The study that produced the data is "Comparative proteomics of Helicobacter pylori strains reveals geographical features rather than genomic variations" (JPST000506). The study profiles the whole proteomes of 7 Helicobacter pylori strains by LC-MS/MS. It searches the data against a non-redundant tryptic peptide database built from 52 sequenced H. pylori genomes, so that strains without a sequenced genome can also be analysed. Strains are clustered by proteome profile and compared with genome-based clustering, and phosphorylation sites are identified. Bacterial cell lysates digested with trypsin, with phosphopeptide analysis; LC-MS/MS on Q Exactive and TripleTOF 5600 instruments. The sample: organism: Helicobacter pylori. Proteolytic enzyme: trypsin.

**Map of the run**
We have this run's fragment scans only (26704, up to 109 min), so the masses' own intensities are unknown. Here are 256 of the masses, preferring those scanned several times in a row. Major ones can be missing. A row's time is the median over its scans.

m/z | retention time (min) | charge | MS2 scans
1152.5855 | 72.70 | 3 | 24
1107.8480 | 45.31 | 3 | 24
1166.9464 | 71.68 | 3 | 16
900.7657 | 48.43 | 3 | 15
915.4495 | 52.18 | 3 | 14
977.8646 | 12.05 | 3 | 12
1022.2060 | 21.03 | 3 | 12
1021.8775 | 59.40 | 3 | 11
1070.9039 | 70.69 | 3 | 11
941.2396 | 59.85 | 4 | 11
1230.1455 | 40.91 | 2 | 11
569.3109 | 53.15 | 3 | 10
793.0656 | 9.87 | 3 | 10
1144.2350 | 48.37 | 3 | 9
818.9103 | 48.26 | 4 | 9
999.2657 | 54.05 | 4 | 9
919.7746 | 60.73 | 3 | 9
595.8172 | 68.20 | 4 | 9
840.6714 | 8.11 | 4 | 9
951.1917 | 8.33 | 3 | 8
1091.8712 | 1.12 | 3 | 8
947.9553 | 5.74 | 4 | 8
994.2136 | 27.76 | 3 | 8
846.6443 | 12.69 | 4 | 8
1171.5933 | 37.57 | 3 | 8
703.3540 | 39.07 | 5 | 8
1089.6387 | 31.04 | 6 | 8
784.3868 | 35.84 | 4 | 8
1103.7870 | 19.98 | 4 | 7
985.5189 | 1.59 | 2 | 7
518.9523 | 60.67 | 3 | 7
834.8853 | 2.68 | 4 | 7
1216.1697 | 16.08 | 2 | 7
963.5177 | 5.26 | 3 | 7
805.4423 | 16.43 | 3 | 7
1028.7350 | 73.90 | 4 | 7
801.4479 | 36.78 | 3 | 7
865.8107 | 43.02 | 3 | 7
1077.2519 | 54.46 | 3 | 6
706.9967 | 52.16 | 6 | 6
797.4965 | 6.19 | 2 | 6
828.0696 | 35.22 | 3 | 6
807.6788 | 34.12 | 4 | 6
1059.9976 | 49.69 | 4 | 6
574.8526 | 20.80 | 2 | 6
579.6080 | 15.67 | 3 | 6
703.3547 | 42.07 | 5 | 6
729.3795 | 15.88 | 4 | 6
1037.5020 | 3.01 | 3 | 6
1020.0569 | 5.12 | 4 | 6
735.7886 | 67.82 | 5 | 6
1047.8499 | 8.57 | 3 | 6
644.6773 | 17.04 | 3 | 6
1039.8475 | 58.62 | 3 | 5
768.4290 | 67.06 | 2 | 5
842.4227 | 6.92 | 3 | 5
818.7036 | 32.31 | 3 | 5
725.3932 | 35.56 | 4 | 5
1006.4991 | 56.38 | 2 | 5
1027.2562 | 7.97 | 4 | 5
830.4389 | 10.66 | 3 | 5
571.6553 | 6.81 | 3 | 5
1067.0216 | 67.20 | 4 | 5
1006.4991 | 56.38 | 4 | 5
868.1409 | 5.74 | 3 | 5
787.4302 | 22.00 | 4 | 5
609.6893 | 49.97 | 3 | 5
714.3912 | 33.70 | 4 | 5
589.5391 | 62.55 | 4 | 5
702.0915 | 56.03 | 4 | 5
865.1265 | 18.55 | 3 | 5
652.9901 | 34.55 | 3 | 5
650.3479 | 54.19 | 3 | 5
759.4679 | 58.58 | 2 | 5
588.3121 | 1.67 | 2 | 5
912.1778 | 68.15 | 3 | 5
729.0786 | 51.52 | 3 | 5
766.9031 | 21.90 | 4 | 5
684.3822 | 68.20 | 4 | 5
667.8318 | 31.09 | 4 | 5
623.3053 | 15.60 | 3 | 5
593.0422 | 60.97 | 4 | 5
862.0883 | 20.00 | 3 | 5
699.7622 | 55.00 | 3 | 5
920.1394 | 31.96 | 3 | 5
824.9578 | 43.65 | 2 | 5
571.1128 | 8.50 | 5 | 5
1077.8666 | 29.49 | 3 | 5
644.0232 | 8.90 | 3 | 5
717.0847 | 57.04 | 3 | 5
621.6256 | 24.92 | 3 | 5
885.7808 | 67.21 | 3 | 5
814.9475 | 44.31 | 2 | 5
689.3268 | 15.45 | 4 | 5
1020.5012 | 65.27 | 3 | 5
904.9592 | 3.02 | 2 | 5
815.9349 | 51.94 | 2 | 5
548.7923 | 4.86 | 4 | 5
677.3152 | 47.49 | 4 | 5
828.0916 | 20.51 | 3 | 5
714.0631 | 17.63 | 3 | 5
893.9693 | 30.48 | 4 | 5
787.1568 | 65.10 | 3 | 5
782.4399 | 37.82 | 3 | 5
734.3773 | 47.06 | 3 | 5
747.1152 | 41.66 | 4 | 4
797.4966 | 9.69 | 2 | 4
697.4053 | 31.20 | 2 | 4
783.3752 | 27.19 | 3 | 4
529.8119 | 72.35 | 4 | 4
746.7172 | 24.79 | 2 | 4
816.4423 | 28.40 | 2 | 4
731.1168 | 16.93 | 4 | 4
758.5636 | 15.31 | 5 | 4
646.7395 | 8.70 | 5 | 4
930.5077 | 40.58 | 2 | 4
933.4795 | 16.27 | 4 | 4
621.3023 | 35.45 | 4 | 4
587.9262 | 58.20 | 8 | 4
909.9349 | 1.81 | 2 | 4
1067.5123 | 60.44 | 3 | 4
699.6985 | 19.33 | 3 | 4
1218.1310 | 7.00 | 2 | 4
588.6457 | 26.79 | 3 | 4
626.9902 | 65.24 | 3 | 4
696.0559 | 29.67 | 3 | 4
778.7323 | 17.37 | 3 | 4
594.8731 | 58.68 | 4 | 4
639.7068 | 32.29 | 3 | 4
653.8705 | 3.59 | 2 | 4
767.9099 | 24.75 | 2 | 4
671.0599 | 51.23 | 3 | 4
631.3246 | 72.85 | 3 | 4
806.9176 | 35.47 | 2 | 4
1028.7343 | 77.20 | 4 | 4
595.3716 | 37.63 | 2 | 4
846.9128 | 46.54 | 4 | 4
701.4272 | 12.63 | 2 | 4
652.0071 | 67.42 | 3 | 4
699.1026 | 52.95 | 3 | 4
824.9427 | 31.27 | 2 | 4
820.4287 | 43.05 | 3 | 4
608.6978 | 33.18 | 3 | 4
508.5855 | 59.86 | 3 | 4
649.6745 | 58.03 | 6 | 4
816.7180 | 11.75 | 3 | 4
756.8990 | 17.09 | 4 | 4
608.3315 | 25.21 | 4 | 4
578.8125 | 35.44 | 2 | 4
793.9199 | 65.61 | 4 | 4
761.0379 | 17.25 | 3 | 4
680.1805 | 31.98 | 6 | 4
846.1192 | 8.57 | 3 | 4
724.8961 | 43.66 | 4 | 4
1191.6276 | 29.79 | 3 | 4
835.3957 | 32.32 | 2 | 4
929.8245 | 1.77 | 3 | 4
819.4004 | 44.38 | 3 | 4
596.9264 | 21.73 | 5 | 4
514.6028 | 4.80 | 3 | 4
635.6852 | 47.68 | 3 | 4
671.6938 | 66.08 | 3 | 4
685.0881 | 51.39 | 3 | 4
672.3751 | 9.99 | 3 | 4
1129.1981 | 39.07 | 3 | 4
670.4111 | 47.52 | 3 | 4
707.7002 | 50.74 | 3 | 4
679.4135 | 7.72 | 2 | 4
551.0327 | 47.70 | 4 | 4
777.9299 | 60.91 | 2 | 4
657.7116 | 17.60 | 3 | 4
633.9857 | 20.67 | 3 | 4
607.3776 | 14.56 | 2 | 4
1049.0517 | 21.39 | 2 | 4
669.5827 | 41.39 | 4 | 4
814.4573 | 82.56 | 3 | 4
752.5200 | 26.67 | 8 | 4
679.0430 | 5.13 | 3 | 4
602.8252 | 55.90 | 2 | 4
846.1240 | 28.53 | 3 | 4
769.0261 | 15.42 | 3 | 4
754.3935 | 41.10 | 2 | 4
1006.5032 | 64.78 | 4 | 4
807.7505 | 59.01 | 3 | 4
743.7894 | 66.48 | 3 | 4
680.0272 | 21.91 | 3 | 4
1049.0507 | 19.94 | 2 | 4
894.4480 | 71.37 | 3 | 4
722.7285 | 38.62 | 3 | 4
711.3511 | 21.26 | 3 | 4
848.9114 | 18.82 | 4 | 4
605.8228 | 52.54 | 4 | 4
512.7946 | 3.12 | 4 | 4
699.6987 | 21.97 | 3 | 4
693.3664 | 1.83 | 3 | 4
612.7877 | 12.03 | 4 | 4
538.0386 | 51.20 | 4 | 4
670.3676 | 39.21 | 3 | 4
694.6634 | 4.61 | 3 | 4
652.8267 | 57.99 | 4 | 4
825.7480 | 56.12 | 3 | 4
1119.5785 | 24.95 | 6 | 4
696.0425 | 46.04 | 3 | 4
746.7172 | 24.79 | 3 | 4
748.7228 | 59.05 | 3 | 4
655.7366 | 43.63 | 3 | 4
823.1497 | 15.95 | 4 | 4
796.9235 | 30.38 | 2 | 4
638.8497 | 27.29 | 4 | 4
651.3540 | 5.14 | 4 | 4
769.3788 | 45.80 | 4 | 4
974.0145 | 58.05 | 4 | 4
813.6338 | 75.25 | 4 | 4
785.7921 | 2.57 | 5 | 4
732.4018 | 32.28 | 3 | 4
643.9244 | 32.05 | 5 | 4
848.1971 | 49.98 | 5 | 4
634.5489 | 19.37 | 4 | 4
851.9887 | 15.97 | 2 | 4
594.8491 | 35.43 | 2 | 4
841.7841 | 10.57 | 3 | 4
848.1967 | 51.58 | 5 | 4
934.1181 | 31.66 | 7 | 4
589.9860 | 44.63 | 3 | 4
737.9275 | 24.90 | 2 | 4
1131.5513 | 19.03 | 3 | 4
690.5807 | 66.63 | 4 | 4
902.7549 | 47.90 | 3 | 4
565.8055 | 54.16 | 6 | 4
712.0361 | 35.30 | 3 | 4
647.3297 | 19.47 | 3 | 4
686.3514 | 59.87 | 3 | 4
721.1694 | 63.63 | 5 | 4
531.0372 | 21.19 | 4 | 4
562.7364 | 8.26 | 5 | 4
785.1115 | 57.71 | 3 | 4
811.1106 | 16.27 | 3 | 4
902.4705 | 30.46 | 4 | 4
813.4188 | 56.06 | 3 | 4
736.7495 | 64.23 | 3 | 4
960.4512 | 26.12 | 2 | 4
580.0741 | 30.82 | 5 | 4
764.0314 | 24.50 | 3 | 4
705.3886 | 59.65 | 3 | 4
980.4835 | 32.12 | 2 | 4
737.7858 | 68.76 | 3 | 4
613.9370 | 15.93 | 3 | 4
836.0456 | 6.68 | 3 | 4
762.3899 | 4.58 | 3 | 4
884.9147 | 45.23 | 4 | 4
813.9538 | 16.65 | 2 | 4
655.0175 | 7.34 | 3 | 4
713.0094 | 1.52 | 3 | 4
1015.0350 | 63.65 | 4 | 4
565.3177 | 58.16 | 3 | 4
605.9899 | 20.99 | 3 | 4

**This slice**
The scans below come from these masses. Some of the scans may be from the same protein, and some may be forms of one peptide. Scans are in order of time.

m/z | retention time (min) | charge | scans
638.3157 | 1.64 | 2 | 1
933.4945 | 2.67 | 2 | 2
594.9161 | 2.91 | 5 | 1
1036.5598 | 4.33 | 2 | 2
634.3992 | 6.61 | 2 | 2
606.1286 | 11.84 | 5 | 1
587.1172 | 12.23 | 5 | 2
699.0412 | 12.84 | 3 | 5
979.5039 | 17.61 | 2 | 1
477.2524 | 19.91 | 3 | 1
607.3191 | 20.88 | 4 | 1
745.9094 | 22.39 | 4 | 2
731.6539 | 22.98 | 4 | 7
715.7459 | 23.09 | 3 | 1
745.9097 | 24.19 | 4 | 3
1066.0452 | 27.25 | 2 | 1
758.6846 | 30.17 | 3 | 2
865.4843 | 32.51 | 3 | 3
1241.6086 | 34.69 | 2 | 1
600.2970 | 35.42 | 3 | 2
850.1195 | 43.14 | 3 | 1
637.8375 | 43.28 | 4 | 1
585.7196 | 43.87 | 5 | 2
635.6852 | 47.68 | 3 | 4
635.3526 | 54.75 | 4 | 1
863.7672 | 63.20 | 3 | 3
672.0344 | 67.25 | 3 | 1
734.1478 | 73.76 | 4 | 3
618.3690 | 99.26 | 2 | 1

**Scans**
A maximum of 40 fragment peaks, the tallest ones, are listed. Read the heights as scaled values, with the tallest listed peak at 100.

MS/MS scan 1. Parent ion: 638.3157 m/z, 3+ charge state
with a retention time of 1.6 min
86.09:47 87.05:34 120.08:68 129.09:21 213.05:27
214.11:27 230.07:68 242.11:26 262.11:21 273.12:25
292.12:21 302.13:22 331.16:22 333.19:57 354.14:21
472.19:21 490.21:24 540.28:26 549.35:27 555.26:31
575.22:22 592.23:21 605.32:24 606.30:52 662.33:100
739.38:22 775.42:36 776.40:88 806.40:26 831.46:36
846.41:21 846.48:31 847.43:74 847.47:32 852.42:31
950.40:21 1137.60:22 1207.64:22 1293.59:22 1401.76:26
Identified fragments: none made
Proposed sequence: none found

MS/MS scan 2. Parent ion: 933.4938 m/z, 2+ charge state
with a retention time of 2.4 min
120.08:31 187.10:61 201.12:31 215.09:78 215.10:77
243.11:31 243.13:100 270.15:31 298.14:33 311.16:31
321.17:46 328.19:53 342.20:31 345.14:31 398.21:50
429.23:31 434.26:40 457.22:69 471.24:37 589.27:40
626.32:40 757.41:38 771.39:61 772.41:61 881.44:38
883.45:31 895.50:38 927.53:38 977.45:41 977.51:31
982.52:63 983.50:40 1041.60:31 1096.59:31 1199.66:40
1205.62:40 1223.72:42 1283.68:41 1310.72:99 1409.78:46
Identified fragments:
ion	m/z
immonium F	120.08
b2	215.10
b3	328.19
VLE internal	342.20
y4	434.26
b4	457.22
b7	771.39
y8	895.50
y9	982.52
y12	1310.72
y13	1409.78
Proposed sequence: DVLEVSQLSFNSILSSK (0.99)
From: Outer membrane efflux protein (HPATCC43504_00042, A0AAD1G2Z6)

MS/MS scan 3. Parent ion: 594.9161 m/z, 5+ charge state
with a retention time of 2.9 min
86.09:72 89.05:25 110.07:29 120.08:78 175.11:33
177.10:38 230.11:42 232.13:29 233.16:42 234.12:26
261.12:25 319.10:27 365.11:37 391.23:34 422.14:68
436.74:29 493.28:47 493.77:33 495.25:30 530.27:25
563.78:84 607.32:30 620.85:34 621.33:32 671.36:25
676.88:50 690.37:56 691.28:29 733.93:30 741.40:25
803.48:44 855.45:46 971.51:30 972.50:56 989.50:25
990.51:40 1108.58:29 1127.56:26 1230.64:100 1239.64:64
Identified fragments:
ion	m/z
y7++	436.74
y8++	493.28
b8++	495.25
b9++	563.78
b11++	676.88
y6-NH3	741.40
y7-NH3	855.45
b8-H2O	971.51
b8	989.50
y10	1230.64
b10	1239.64
Proposed sequence: FIQRDEVTHLILFQNMINALRNER (0.90)
From: Ribonucleoside-diphosphate reductase subunit beta (nrdB, P55983)

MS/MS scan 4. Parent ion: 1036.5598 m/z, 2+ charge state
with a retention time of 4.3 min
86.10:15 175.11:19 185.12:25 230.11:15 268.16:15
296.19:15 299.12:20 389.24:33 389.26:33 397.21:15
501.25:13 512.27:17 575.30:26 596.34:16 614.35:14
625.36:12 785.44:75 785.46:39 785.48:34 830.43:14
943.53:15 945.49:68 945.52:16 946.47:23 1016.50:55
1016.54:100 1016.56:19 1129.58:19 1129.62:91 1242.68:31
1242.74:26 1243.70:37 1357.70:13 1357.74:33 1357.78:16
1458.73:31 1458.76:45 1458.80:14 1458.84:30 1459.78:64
Identified fragments:
ion	m/z
immonium L/I	86.10
y3	389.26
b4-NH3	397.21
y5	575.30
b6-H2O	596.34
b6	614.35
y7	785.46
b8	830.43
b9	943.53
y8	945.49
y9	1016.54
y10	1129.62
y11	1242.68
y12	1357.70
y13	1458.76
Proposed sequence: LATQSITDLLAC[+57.0215]PIADTIR (0.99)
From: Type IV secretion system protein CagE (cagE, Q48252)

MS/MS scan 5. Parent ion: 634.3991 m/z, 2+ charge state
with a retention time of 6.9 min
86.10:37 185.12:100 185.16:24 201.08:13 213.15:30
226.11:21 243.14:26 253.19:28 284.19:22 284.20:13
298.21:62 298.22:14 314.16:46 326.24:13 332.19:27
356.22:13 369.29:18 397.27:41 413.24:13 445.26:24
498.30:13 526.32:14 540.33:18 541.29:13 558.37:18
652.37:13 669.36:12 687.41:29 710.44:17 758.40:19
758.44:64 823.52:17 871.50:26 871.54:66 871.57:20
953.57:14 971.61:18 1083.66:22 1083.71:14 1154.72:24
Identified fragments:
ion	m/z
immonium L/I	86.10
ALV internal	284.20
b3	298.22
y3	332.19
a4	369.29
b4	397.27
y5	558.37
y6	687.41
b7	710.44
y7	758.44
b8	823.52
y8	871.54
y9-NH3	953.57
y10	1083.66
y11	1154.72
Proposed sequence: IALVLAEILNKA (0.99)
From: L-seryl-tRNA(Sec) selenium transferase (selA, A0A7K1NZG4)

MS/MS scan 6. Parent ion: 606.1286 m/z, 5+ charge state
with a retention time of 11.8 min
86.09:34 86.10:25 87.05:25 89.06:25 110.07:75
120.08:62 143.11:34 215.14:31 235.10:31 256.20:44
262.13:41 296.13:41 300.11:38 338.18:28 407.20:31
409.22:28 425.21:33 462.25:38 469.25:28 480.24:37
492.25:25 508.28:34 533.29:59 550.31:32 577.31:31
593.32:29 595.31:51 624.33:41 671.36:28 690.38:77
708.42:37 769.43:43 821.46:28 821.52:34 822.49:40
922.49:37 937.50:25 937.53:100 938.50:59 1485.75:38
Identified fragments:
ion	m/z
immonium H	110.07
immonium F	120.08
a1	143.11
a2	256.20
y2	262.13
LSH internal	338.18
LSHS internal	425.21
y4	462.25
y9++	469.25
b4	508.28
y5	533.29
b5-H2O	577.31
y11++	593.32
b5	595.31
b6-H2O	690.38
b6	708.42
y7	769.43
b26+++	922.49
y9	937.50
Proposed sequence: [+57.0215]-LLSHSLLVTLASHLPSDFTPAVHASLDK (0.35)
From: Hemoglobin subunit alpha (HBA, P01966, Bos taurus) (or a close relative), a common contaminant, if the peptide is right

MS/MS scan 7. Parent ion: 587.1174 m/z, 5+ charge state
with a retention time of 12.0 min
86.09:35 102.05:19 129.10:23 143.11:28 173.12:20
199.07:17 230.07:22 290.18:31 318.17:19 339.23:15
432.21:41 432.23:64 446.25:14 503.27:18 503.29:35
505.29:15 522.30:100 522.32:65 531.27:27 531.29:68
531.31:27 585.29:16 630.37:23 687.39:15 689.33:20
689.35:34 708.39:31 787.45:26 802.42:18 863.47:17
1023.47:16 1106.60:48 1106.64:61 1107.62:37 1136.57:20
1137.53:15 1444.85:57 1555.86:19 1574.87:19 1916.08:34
Identified fragments:
ion	m/z
immonium L/I	86.09
b3	432.23
y8++	505.29
y4	522.32
b4	531.29
b5	630.37
b6	687.39
y5	708.39
y13++	787.45
y9	1106.60
y12	1444.85
y13-H2O	1555.86
Proposed sequence: [+57.0215]-IFNVVGESIDNLEPLKPSLTWPIHR (0.40)
From: ATP synthase subunit beta (atpD, P55988), if the peptide is right

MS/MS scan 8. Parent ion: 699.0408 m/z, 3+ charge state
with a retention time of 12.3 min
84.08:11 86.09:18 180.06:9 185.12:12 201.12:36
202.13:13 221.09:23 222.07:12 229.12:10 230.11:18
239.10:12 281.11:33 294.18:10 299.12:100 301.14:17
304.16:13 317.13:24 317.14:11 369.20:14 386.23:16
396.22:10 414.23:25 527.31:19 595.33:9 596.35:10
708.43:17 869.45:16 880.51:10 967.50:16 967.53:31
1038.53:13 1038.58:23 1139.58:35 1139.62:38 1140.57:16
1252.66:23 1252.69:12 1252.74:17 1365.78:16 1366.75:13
Identified fragments:
ion	m/z
y2	304.16
Proposed sequence: NNKPFSFTLLLNSPAFER (0.55)
From: ABC transporter substrate-binding protein (HG562_06145, A0AAE7PJI4), if the peptide is right

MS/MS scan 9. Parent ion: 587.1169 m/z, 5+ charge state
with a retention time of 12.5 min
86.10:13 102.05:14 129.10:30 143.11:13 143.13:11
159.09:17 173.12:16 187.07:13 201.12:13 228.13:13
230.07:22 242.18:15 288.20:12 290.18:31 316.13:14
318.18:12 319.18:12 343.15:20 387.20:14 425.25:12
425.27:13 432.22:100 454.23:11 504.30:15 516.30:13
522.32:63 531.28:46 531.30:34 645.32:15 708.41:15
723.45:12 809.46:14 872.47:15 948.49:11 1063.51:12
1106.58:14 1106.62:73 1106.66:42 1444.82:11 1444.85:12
Identified fragments:
ion	m/z
immonium L/I	86.10
immonium E	102.05
immonium W	159.09
a2	290.18
b2	318.18
y3	425.27
b3	432.22
NLEP internal	454.23
y4	522.32
b4	531.28
y5	708.41
y6	809.46
y9	1106.62
y12	1444.85
Proposed sequence: [+57.0215]-IFNVVGESIDNLEPLKPSLTWPIHR (0.35)
From: ATP synthase subunit beta (atpD, P55988), if the peptide is right

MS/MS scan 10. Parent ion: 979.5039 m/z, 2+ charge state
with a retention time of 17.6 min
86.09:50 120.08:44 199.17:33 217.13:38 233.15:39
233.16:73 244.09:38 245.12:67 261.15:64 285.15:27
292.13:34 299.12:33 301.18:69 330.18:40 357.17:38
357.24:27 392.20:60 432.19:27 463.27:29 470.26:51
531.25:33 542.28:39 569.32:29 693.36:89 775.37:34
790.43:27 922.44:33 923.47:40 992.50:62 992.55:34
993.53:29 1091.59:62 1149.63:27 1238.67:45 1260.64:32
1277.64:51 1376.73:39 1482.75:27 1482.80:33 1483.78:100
Identified fragments:
ion	m/z
immonium L/I	86.09
immonium F	120.08
b3-H2O	330.18
y7	693.36
y10	992.50
y11	1091.59
y14	1482.75
Proposed sequence: FLSQPFFVAEVFTGSPGK (0.60)
From: ATP synthase subunit beta (atpD, P55988), if the peptide is right

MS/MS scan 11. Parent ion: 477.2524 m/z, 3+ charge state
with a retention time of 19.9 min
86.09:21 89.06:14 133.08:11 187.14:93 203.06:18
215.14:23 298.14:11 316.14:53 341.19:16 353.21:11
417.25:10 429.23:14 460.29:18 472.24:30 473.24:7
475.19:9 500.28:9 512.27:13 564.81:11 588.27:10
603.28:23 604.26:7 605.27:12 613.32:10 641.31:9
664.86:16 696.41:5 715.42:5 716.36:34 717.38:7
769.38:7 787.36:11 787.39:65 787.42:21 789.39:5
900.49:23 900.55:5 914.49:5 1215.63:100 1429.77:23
Identified fragments:
ion	m/z
immonium L/I	86.09
b2	215.14
y3	472.24
b5-H2O	512.27
y4	603.28
y11++	664.86
b7-H2O	696.41
y5	716.36
y6	787.39
y7	900.49
y10	1215.63
precursor	1429.77
Proposed sequence: TLSDLIAIMMH[+57.0215]K (0.40); or TLSDLIAIMM[+57.0215]HK (0.25); or TLSDLIAIMMHK[+57.0215] (0.10)
From: a variant or close relative of Acetyl-coenzyme A carboxylase carboxyl transferase subunit beta (accD, A0A2T6VQ98), if the peptide is right

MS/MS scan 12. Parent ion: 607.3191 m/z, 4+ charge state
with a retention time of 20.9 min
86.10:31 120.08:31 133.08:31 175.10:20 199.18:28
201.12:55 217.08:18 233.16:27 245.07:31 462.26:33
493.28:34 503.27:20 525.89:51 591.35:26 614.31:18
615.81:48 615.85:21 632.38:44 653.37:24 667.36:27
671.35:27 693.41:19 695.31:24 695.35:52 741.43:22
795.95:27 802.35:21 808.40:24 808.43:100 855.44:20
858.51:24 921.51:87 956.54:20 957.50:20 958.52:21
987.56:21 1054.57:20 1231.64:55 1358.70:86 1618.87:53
Identified fragments:
ion	m/z
immonium L/I	86.10
y8++	493.28
y11-NH3++	671.35
b6	695.35
b7	808.43
y7-NH3	855.44
b8	921.51
y11	1358.70
y13	1618.87
Proposed sequence: DEVTHLILFQNMINALRNER (0.90)
From: Ribonucleoside-diphosphate reductase subunit beta (nrdB, P55983)

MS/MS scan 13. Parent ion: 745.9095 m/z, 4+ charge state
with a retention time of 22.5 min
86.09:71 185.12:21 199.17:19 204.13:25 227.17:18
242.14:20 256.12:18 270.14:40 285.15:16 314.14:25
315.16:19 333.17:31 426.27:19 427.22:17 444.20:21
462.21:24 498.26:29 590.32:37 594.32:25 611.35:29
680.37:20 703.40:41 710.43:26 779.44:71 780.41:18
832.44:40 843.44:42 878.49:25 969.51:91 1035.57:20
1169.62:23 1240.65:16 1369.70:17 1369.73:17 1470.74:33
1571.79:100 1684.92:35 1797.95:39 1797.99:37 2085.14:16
Identified fragments:
ion	m/z
immonium L/I	86.09
y2	333.17
b4	426.27
y3-H2O	444.20
y3	462.21
y4	590.32
b6-NH3	594.32
b6	611.35
y5	703.40
b7	710.43
b8-H2O	779.44
b8-NH3	780.41
y6	832.44
b9-H2O	878.49
y7	969.51
y9	1169.62
y10	1240.65
y11	1369.70
y12	1470.74
y13	1571.79
y15	1797.95
y18	2085.14
Proposed sequence: IALQNAVSVSSLLLTTEATVHEIKEE[+57.0215]K (0.55); or IALQNAVSVSSLLLTTEATVHEIKE[+57.0215]EK (0.10); or IALQNAVSVSSLLLTTEATVHEIKEEK[+57.0215] (0.10)
From: Chaperonin GroEL (groEL, P42383), if the peptide is right

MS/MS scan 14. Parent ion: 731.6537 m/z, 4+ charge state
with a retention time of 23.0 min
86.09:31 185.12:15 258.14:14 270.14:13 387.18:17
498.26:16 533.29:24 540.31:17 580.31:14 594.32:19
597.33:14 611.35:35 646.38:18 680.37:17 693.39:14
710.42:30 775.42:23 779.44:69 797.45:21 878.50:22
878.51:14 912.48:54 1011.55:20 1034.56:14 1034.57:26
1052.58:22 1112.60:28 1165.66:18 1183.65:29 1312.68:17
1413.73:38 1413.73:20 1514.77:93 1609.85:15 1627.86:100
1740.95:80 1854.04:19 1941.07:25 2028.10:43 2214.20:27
Identified fragments:
ion	m/z
immonium L/I	86.09
y3-H2O	387.18
y4	533.29
b5	540.31
b6-NH3	594.32
b6	611.35
y5	646.38
b7-NH3	693.39
b7	710.42
y6	775.42
b8-H2O	779.44
b8	797.45
b9-H2O	878.51
y7	912.48
y8	1011.55
b11-H2O	1052.58
y9	1112.60
b12-H2O	1165.66
b12	1183.65
y11	1312.68
y12	1413.73
y13	1514.77
y14-H2O	1609.85
y14	1627.86
b17	1740.95
y16	1854.04
y17	1941.07
y18	2028.10
y20	2214.20
Proposed sequence: IALQNAVSVSSLLLTTEATVHEIKEEK (0.99)
From: Chaperonin GroEL (groEL, P42383)

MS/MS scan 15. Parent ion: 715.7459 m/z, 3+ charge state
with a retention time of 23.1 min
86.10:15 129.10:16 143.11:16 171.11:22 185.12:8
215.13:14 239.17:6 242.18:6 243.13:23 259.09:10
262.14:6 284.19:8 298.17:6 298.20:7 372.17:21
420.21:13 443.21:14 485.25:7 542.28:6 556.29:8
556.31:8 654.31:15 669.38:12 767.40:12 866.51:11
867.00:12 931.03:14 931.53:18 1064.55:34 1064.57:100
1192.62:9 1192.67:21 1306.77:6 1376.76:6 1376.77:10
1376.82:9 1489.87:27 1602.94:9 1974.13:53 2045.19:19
Identified fragments:
ion	m/z
immonium L/I	86.10
y2	262.14
y4	420.21
ALEE internal	443.21
b5	542.28
y6	654.31
y7	767.40
y16++	866.51
y17++	931.03
y17++ 13C	931.53
y10	1064.57
y11	1192.67
y13	1376.77
y14	1489.87
y15	1602.94
y18	1974.13
y19	2045.19
Proposed sequence: VALEEILALKPSLLSFSADK via the M+1 peak (0.99)
From: a variant or close relative of L-seryl-tRNA(Sec) selenium transferase (selA, A0A7K1NZG4)

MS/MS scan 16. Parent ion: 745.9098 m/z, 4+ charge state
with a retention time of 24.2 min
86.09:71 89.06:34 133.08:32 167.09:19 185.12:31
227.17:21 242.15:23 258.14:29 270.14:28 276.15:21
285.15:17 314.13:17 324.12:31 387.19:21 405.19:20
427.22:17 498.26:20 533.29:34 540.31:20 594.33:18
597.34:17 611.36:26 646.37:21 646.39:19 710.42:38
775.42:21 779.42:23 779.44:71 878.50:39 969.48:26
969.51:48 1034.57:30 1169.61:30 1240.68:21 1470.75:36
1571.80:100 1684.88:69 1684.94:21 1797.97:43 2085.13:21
Compared with scan 14, this peptide measures about 57.02 Da heavier. Recurring here: scan 14's b5, b6, b7, y4, y5 and y6. Shifted by that mass: scan 14's y7 to 969.51, y9 to 1169.61, y12 to 1470.75, y13 to 1571.80, y14 to 1684.88.
Identified fragments:
ion	m/z
immonium L/I	86.09
y3-H2O	387.19
y3	405.19
y4	533.29
b5	540.31
b6-NH3	594.33
b6	611.36
y5	646.37
b7	710.42
y6	775.42
b8-H2O	779.44
b9-H2O	878.50
y7	969.51
y9	1169.61
y12	1470.75
y13	1571.80
y14	1684.88
y15	1797.97
y18	2085.13
Proposed sequence: IALQNAVSVSSLLLTTEATVH[+57.0215]EIKEEK (0.85)
From: Chaperonin GroEL (groEL, P42383)

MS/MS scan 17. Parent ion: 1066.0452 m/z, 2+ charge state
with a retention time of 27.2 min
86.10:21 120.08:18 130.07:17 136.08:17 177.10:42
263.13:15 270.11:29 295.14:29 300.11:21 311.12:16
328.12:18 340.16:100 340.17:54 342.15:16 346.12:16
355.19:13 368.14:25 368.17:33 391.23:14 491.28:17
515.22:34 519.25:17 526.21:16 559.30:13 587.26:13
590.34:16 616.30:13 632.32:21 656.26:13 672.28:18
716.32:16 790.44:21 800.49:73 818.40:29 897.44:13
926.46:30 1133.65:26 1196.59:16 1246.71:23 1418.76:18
Identified fragments:
ion	m/z
immonium L/I	86.10
immonium F	120.08
immonium Y	136.08
a1	177.10
PGD internal	270.11
a2	340.17
b2	368.17
y5	491.28
b3	515.22
y6	590.34
y8	800.49
y12	1246.71
y14	1418.76
Proposed sequence: [+57.0215]-FYFTPGDLGFEPIVTSVGK (0.35)
From: Carbon-nitrogen hydrolase (AA973_02890, A0A1A9H856), if the peptide is right

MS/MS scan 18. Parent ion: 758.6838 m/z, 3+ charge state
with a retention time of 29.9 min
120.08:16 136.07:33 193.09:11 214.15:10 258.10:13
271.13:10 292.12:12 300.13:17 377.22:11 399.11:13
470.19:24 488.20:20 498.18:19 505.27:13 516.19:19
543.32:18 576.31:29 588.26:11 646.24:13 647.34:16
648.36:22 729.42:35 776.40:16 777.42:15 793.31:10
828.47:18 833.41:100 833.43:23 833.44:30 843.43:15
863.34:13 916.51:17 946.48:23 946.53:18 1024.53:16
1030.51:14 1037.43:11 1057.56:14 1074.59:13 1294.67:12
Identified fragments:
ion	m/z
immonium F	120.08
y3	377.22
b4-H2O	399.11
a5	488.20
b5-H2O	498.18
b5	516.19
y5	576.31
y7	776.40
y8	833.43
b8-H2O	863.34
b10	1037.43
y10-NH3	1057.56
y12	1294.67
Proposed sequence: EDDGVFMSVGYQIGEAAQMVK (0.90)
From: a variant or close relative of SabA N-terminal extracellular adhesion domain-containing protein (B0X56_03170, A0ABD6QXU5)

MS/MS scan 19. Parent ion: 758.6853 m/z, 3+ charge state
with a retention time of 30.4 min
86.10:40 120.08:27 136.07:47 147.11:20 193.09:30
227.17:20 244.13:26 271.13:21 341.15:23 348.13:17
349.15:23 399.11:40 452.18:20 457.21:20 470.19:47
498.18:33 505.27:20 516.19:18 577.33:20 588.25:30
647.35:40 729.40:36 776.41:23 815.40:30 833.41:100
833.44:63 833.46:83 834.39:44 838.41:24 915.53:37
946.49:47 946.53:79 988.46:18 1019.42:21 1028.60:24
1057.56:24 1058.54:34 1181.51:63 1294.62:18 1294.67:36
The same precursor as scan 18. Recurring here: that scan's b5, y7, y8 and y12.
Identified fragments:
ion	m/z
immonium L/I	86.10
immonium F	120.08
SVG internal	244.13
b4-H2O	399.11
b5-H2O	498.18
y4	505.27
b5	516.19
y6	647.35
y7	776.41
y8-H2O	815.40
y8	833.41
y9	946.49
b10-H2O	1019.42
y12	1294.67
Proposed sequence: EDDGVFMSVGYQIGEAAQMVK (0.90)
From: a variant or close relative of SabA N-terminal extracellular adhesion domain-containing protein (B0X56_03170, A0ABD6QXU5)

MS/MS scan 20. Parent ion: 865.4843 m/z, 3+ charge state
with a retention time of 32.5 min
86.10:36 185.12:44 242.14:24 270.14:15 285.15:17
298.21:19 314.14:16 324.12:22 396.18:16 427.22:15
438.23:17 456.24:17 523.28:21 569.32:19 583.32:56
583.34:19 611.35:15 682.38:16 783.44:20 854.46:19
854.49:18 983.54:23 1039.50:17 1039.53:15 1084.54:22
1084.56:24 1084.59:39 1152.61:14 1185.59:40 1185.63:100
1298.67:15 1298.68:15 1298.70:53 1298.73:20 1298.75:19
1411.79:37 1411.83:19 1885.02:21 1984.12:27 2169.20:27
Compared with scan 14, this peptide measures about 329.15 Da lighter. The peaks in common include that scan's b6. Shifted by that mass: that scan's y7 to 583.32 (y4 here), y8 to 682.38 (y5 here), y9 to 783.44 (y6 here), y12 to 1084.56 (y9 here), y14 to 1298.70 (y11 here).
Identified fragments:
ion	m/z
immonium L/I	86.10
b3	298.21
b5-NH3	523.28
y4	583.32
b6	611.35
y5	682.38
y6	783.44
y7	854.49
b10	983.54
y9	1084.56
y10	1185.59
y11	1298.70
y12	1411.79
y17	1885.02
y18	1984.12
y20	2169.20
Proposed sequence: IALQNAVSVSSLLLTTEATVH[+57.0215]EIK (0.55); or IALQNAVSVSSLLLTTEATVHE[+57.0215]IK (0.20)
From: Chaperonin GroEL (groEL, P42383), if the peptide is right

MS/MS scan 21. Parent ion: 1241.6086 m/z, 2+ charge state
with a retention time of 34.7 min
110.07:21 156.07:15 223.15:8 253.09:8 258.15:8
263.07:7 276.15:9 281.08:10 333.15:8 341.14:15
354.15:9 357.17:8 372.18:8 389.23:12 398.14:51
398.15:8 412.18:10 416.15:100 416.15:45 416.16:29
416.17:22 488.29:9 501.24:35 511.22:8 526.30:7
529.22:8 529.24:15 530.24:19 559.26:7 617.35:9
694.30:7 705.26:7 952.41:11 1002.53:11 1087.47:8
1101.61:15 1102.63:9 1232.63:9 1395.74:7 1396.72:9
Identified fragments:
ion	m/z
immonium H	110.07
y2-H2O	258.15
y2	276.15
NAF internal	333.15
QEV internal	357.17
y3	389.23
b3-H2O	398.15
PENA internal	412.18
b3	416.15
a4	501.24
b4-H2O	511.22
b4	529.24
y5	617.35
y9	1002.53
b9	1087.47
y10	1101.61
y11	1232.63
y12	1395.74
Proposed sequence: YDHIPENAFYMVGSIQEVLEK (0.90)
From: ATP synthase subunit beta (atpD, P55988)

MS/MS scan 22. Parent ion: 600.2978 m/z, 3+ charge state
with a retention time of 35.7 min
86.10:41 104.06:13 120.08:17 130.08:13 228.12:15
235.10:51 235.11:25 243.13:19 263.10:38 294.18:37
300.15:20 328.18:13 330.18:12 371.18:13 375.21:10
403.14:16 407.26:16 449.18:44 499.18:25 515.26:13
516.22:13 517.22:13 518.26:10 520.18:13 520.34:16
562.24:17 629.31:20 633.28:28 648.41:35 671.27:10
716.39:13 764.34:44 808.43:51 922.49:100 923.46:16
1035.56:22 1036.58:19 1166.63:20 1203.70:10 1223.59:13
Identified fragments:
ion	m/z
immonium L/I	86.10
immonium F	120.08
a2	235.11
EI internal	243.13
b2	263.10
y2	294.18
y3	407.26
LNC[+57.0215]Q internal	516.22
y4	520.34
b5	562.24
b6	633.28
y5	648.41
b7	764.34
y6	808.43
y7	922.49
y8	1035.56
y9	1166.63
Proposed sequence: DFGEIAMLNC[+57.0215]QLLFK (0.99)
From: a variant or close relative of Polyamine aminopropyltransferase (speE, O25503)

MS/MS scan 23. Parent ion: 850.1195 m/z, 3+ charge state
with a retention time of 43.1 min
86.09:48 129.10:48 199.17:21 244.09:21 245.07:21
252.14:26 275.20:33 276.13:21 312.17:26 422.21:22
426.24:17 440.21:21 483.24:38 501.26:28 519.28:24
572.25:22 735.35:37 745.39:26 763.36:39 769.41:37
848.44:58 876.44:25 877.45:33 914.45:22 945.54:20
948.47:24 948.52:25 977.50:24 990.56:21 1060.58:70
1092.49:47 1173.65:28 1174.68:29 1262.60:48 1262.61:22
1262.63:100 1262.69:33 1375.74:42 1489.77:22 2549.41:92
Identified fragments:
ion	m/z
y4	519.28
y6	735.35
b6	763.36
y7	848.44
b7	876.44
b10	1173.65
y11	1262.61
Proposed sequence: YKDLQDIIAILGLDELSEEDKK (0.90)
From: ATP synthase subunit beta (atpD, P55988)

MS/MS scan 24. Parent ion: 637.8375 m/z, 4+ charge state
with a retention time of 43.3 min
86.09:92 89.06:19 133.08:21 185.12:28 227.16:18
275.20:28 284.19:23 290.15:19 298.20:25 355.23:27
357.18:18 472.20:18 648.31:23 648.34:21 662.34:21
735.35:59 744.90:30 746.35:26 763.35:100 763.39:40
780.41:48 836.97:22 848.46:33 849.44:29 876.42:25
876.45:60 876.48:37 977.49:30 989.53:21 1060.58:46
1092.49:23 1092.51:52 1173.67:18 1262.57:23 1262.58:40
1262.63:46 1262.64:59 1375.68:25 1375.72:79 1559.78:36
Same neutral mass as scan 23, at another charge and at about the same time. Shared peaks include that scan's b6, b7, b10, y6 and y11.
Identified fragments:
ion	m/z
immonium L/I	86.09
DLQ internal	357.18
y5	648.31
b5	648.34
y6	735.35
y13++	744.90
b6-NH3	746.35
b6	763.35
y14++	780.41
y15++	836.97
y7	848.46
b7	876.45
y8	977.49
b8	989.53
b9	1060.58
y9	1092.51
b10	1173.67
y11	1262.63
y12	1375.68
Proposed sequence: YKDLQDIIAILGLDELSEEDKK (0.99)
From: ATP synthase subunit beta (atpD, P55988)

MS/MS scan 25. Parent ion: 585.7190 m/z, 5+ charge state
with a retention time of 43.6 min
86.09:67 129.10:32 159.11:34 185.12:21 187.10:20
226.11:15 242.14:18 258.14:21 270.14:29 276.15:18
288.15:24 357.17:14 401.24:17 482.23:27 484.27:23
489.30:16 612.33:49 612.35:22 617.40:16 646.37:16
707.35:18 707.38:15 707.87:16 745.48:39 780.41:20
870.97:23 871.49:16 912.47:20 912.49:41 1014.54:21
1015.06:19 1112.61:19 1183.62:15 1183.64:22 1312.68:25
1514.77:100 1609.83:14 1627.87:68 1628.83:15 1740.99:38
Compared with scan 14, the neutral mass is about 0.97 Da heavier. Shared peaks include scan 14's y5, y7, y9, y11, y13 and y14. Moved by the same mass: scan 14's b6 to 612.33.
Identified fragments:
ion	m/z
immonium L/I	86.09
y2	276.15
LQN[+0.9840] internal	357.17
SSLL internal	401.24
b6	612.33
y5	646.37
y12++	707.35
b8-H2O	780.41
y15++	870.97
y7	912.47
y18++	1014.54
y9	1112.61
y10	1183.64
y11	1312.68
y13	1514.77
y14-H2O	1609.83
y14	1627.87
Proposed sequence: IALQN[+0.9840]AVSVSSLLLTTEATVHEIKEEK (0.65); or IALQ[+0.9840]NAVSVSSLLLTTEATVHEIKEEK (0.15)
From: Chaperonin GroEL (groEL, P42383), if the peptide is right

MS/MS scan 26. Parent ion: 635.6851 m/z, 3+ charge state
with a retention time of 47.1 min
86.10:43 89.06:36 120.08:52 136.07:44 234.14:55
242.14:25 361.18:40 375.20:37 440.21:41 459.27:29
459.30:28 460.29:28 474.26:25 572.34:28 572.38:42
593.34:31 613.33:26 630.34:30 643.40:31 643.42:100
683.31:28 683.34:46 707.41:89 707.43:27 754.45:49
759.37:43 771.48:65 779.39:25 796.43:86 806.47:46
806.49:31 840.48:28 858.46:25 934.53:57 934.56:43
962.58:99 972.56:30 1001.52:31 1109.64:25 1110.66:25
Identified fragments:
ion	m/z
immonium L/I	86.10
y8-NH3++	459.27
y4	459.30
y5	572.38
b6	630.34
y6	643.42
y7-NH3	754.45
b7	759.37
y7	771.48
y14-H2O++	806.49
b8	858.46
y8	934.53
Proposed sequence: MSGIQLEVLYQALLQAK (0.90)
From: a variant or close relative of Polyribonucleotide nucleotidyltransferase (pnp, O25812)

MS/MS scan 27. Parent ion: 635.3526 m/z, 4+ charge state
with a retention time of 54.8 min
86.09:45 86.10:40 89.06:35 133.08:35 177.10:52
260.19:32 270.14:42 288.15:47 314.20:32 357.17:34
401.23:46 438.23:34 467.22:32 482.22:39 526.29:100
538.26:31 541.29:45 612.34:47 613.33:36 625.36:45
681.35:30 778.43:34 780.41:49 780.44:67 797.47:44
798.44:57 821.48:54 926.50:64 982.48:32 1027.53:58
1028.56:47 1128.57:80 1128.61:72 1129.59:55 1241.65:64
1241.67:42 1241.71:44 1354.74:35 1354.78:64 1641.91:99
Identified fragments:
ion	m/z
y4	526.29
b5	541.29
b6	612.34
y5	625.36
b8-H2O	780.44
b8	798.44
y8	926.50
y9	1027.53
y10	1128.61
y11	1241.67
y12	1354.74
y15	1641.91
Proposed sequence: IALQN[+0.9840]AVSVSSLLLTTEATVHEIK (0.75); or IALQ[+0.9840]NAVSVSSLLLTTEATVHEIK (0.10)
From: Chaperonin GroEL (groEL, P42383)

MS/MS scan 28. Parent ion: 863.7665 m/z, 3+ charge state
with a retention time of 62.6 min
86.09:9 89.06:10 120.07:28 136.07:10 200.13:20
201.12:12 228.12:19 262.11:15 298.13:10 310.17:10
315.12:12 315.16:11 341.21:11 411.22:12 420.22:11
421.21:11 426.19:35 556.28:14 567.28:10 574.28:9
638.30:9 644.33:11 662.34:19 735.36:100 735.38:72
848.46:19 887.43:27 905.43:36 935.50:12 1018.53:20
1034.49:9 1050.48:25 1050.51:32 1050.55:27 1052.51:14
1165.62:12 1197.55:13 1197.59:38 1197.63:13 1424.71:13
Identified fragments:
ion	m/z
immonium L/I	86.09
b3	341.21
b4-NH3	411.22
y3-NH3	421.21
y4	567.28
b5-NH3	574.28
y5	638.30
b6-H2O	644.33
b6	662.34
y6	735.36
y7	848.46
b8-H2O	887.43
b8	905.43
y8	935.50
b9	1018.53
y9	1050.51
y10	1197.59
y12	1424.71
Proposed sequence: QVISYAQDIFNLFN[+0.9840]SIPAEQYK (0.99)
From: Outer membrane beta-barrel protein (HK440_03990, A0AAE7ANM9)

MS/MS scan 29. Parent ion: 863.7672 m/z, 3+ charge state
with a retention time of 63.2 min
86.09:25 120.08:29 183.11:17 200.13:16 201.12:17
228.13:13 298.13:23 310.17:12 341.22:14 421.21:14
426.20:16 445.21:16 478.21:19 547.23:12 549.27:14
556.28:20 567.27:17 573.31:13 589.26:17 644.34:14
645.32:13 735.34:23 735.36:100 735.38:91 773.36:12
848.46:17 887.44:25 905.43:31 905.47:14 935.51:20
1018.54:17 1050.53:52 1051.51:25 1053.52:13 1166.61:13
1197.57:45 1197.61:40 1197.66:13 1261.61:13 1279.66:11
The same precursor as scan 28. Recurring here: that scan's b3, b8, b9, y4, y6, y7, y9 and y10.
Identified fragments:
ion	m/z
y2	310.17
b3	341.22
y3-NH3	421.21
PAEQ internal	426.20
y4-H2O	549.27
y4	567.27
b5-H2O	573.31
PAEQY internal	589.26
b6-H2O	644.34
b6-NH3	645.32
y6	735.36
y7	848.46
b8	905.43
b9	1018.54
y9	1050.53
y10	1197.57
b11-H2O	1261.61
b11	1279.66
Proposed sequence: QVISYAQDIFNLFN[+0.9840]SIPAEQYK (0.90)
From: Outer membrane beta-barrel protein (HK440_03990, A0AAE7ANM9)

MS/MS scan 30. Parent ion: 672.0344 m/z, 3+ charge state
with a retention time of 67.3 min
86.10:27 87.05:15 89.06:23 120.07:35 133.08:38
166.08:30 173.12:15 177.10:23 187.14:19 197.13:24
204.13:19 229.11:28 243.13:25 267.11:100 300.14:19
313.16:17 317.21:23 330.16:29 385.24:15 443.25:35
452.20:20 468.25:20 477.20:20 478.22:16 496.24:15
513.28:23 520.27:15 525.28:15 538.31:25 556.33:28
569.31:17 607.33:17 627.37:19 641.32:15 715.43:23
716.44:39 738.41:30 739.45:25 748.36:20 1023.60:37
Identified fragments: none made
Proposed sequence: no confident match

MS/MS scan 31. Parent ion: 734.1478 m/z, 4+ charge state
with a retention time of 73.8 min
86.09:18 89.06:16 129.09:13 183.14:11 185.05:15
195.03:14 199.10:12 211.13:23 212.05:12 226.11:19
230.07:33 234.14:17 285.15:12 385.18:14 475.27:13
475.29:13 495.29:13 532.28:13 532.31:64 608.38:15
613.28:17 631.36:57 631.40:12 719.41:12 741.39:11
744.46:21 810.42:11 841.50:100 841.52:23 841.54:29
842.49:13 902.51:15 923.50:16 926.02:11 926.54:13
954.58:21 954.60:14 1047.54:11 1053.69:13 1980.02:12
Identified fragments:
ion	m/z
immonium L/I	86.09
y5	475.29
PLVGGA internal	495.29
y6	532.31
y7	631.36
y8	744.46
y9	841.52
y18++	926.02
y10	954.60
y11	1053.69
b17	1980.02
Proposed sequence: DNPTWLDKISGFYTNKVLPLVGGAISK (0.90)
From: Demethylmenaquinone methyltransferase (menG, O26017)

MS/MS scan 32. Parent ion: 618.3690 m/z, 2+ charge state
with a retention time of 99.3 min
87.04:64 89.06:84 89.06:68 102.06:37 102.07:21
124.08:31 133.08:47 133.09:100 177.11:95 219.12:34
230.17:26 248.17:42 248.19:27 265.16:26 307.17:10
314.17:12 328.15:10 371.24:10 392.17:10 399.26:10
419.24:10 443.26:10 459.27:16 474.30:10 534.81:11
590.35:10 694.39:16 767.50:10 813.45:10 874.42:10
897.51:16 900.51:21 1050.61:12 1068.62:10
Identified fragments: none made
Proposed sequence: no confident match

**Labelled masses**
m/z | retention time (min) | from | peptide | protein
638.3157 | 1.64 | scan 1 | unknown | -
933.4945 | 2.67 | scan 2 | DVLEVSQLSFNSILSSK | Outer membrane efflux protein (A0AAD1G2Z6)
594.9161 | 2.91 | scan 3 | FIQRDEVTHLILFQNMINALRNER | nrdB
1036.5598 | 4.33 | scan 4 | LATQSITDLLAC[+57.0215]PIADTIR | cagE
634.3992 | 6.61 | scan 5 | IALVLAEILNKA | selA
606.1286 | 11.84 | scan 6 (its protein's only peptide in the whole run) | [+57.0215]-LLSHSLLVTLASHLPSDFTPAVHASLDK (only a guess) | HBA of Bos taurus (or a close relative), a contaminant, if the peptide is right (rests on one peptide)
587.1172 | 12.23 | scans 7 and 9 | [+57.0215]-IFNVVGESIDNLEPLKPSLTWPIHR (only a guess) | atpD, if the peptide is right
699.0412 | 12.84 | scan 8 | NNKPFSFTLLLNSPAFER (uncertain) | ABC transporter substrate-binding protein (A0AAE7PJI4), if the peptide is right
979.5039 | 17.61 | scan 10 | FLSQPFFVAEVFTGSPGK (uncertain) | atpD, if the peptide is right
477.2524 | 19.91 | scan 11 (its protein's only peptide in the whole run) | TLSDLIAIMMH[+57.0215]K (only a guess) | a variant or close relative of accD, if the peptide is right (rests on one peptide)
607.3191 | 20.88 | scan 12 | DEVTHLILFQNMINALRNER | nrdB
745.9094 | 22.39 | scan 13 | IALQNAVSVSSLLLTTEATVHEIKEE[+57.0215]K (uncertain) | groEL, if the peptide is right
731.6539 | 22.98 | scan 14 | IALQNAVSVSSLLLTTEATVHEIKEEK | groEL
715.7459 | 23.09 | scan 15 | VALEEILALKPSLLSFSADK via the M+1 peak | a variant or close relative of selA
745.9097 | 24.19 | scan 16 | IALQNAVSVSSLLLTTEATVH[+57.0215]EIKEEK | groEL
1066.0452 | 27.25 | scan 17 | [+57.0215]-FYFTPGDLGFEPIVTSVGK (only a guess) | Carbon-nitrogen hydrolase (A0A1A9H856), if the peptide is right
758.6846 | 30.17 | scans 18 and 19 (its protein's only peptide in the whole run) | EDDGVFMSVGYQIGEAAQMVK | a variant or close relative of SabA N-terminal extracellular adhesion domain-containing protein (A0ABD6QXU5) (rests on one peptide)
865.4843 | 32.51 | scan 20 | IALQNAVSVSSLLLTTEATVH[+57.0215]EIK (uncertain) | groEL, if the peptide is right
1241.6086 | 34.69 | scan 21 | YDHIPENAFYMVGSIQEVLEK | atpD
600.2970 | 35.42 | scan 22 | DFGEIAMLNC[+57.0215]QLLFK | a variant or close relative of speE
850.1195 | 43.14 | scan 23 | YKDLQDIIAILGLDELSEEDKK | atpD
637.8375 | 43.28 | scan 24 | YKDLQDIIAILGLDELSEEDKK | atpD
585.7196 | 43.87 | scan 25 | IALQN[+0.9840]AVSVSSLLLTTEATVHEIKEEK (uncertain) | groEL, if the peptide is right
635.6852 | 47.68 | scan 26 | MSGIQLEVLYQALLQAK | a variant or close relative of pnp
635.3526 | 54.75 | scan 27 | IALQN[+0.9840]AVSVSSLLLTTEATVHEIK (site uncertain) | groEL
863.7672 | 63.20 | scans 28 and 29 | QVISYAQDIFNLFN[+0.9840]SIPAEQYK | Outer membrane beta-barrel protein (A0AAE7ANM9)
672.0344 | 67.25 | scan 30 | unknown | -
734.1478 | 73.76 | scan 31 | DNPTWLDKISGFYTNKVLPLVGGAISK | menG
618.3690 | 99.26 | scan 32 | unknown | -

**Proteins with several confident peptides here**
- Scans 3 and 12: 2 peptides of Ribonucleoside-diphosphate reductase subunit beta (nrdB, P55983). These scans cover residues 214-237 of its 341 residues.
- Scans 5 and 15: 2 peptides of L-seryl-tRNA(Sec) selenium transferase (selA, A0A7K1NZG4) or of its close relatives.
- Scans 14, 16 and 27: 2 peptides of Chaperonin GroEL (groEL, P42383). These scans cover residues 499-525 of its 546 residues. Scans 13, 20 and 25 may belong here too.
- Scans 21, 23 and 24: 2 peptides of ATP synthase subunit beta (atpD, P55988). These scans cover residues 374-395 and 442-462 of its 469 residues. Scans 7, 9 and 10 may belong here too.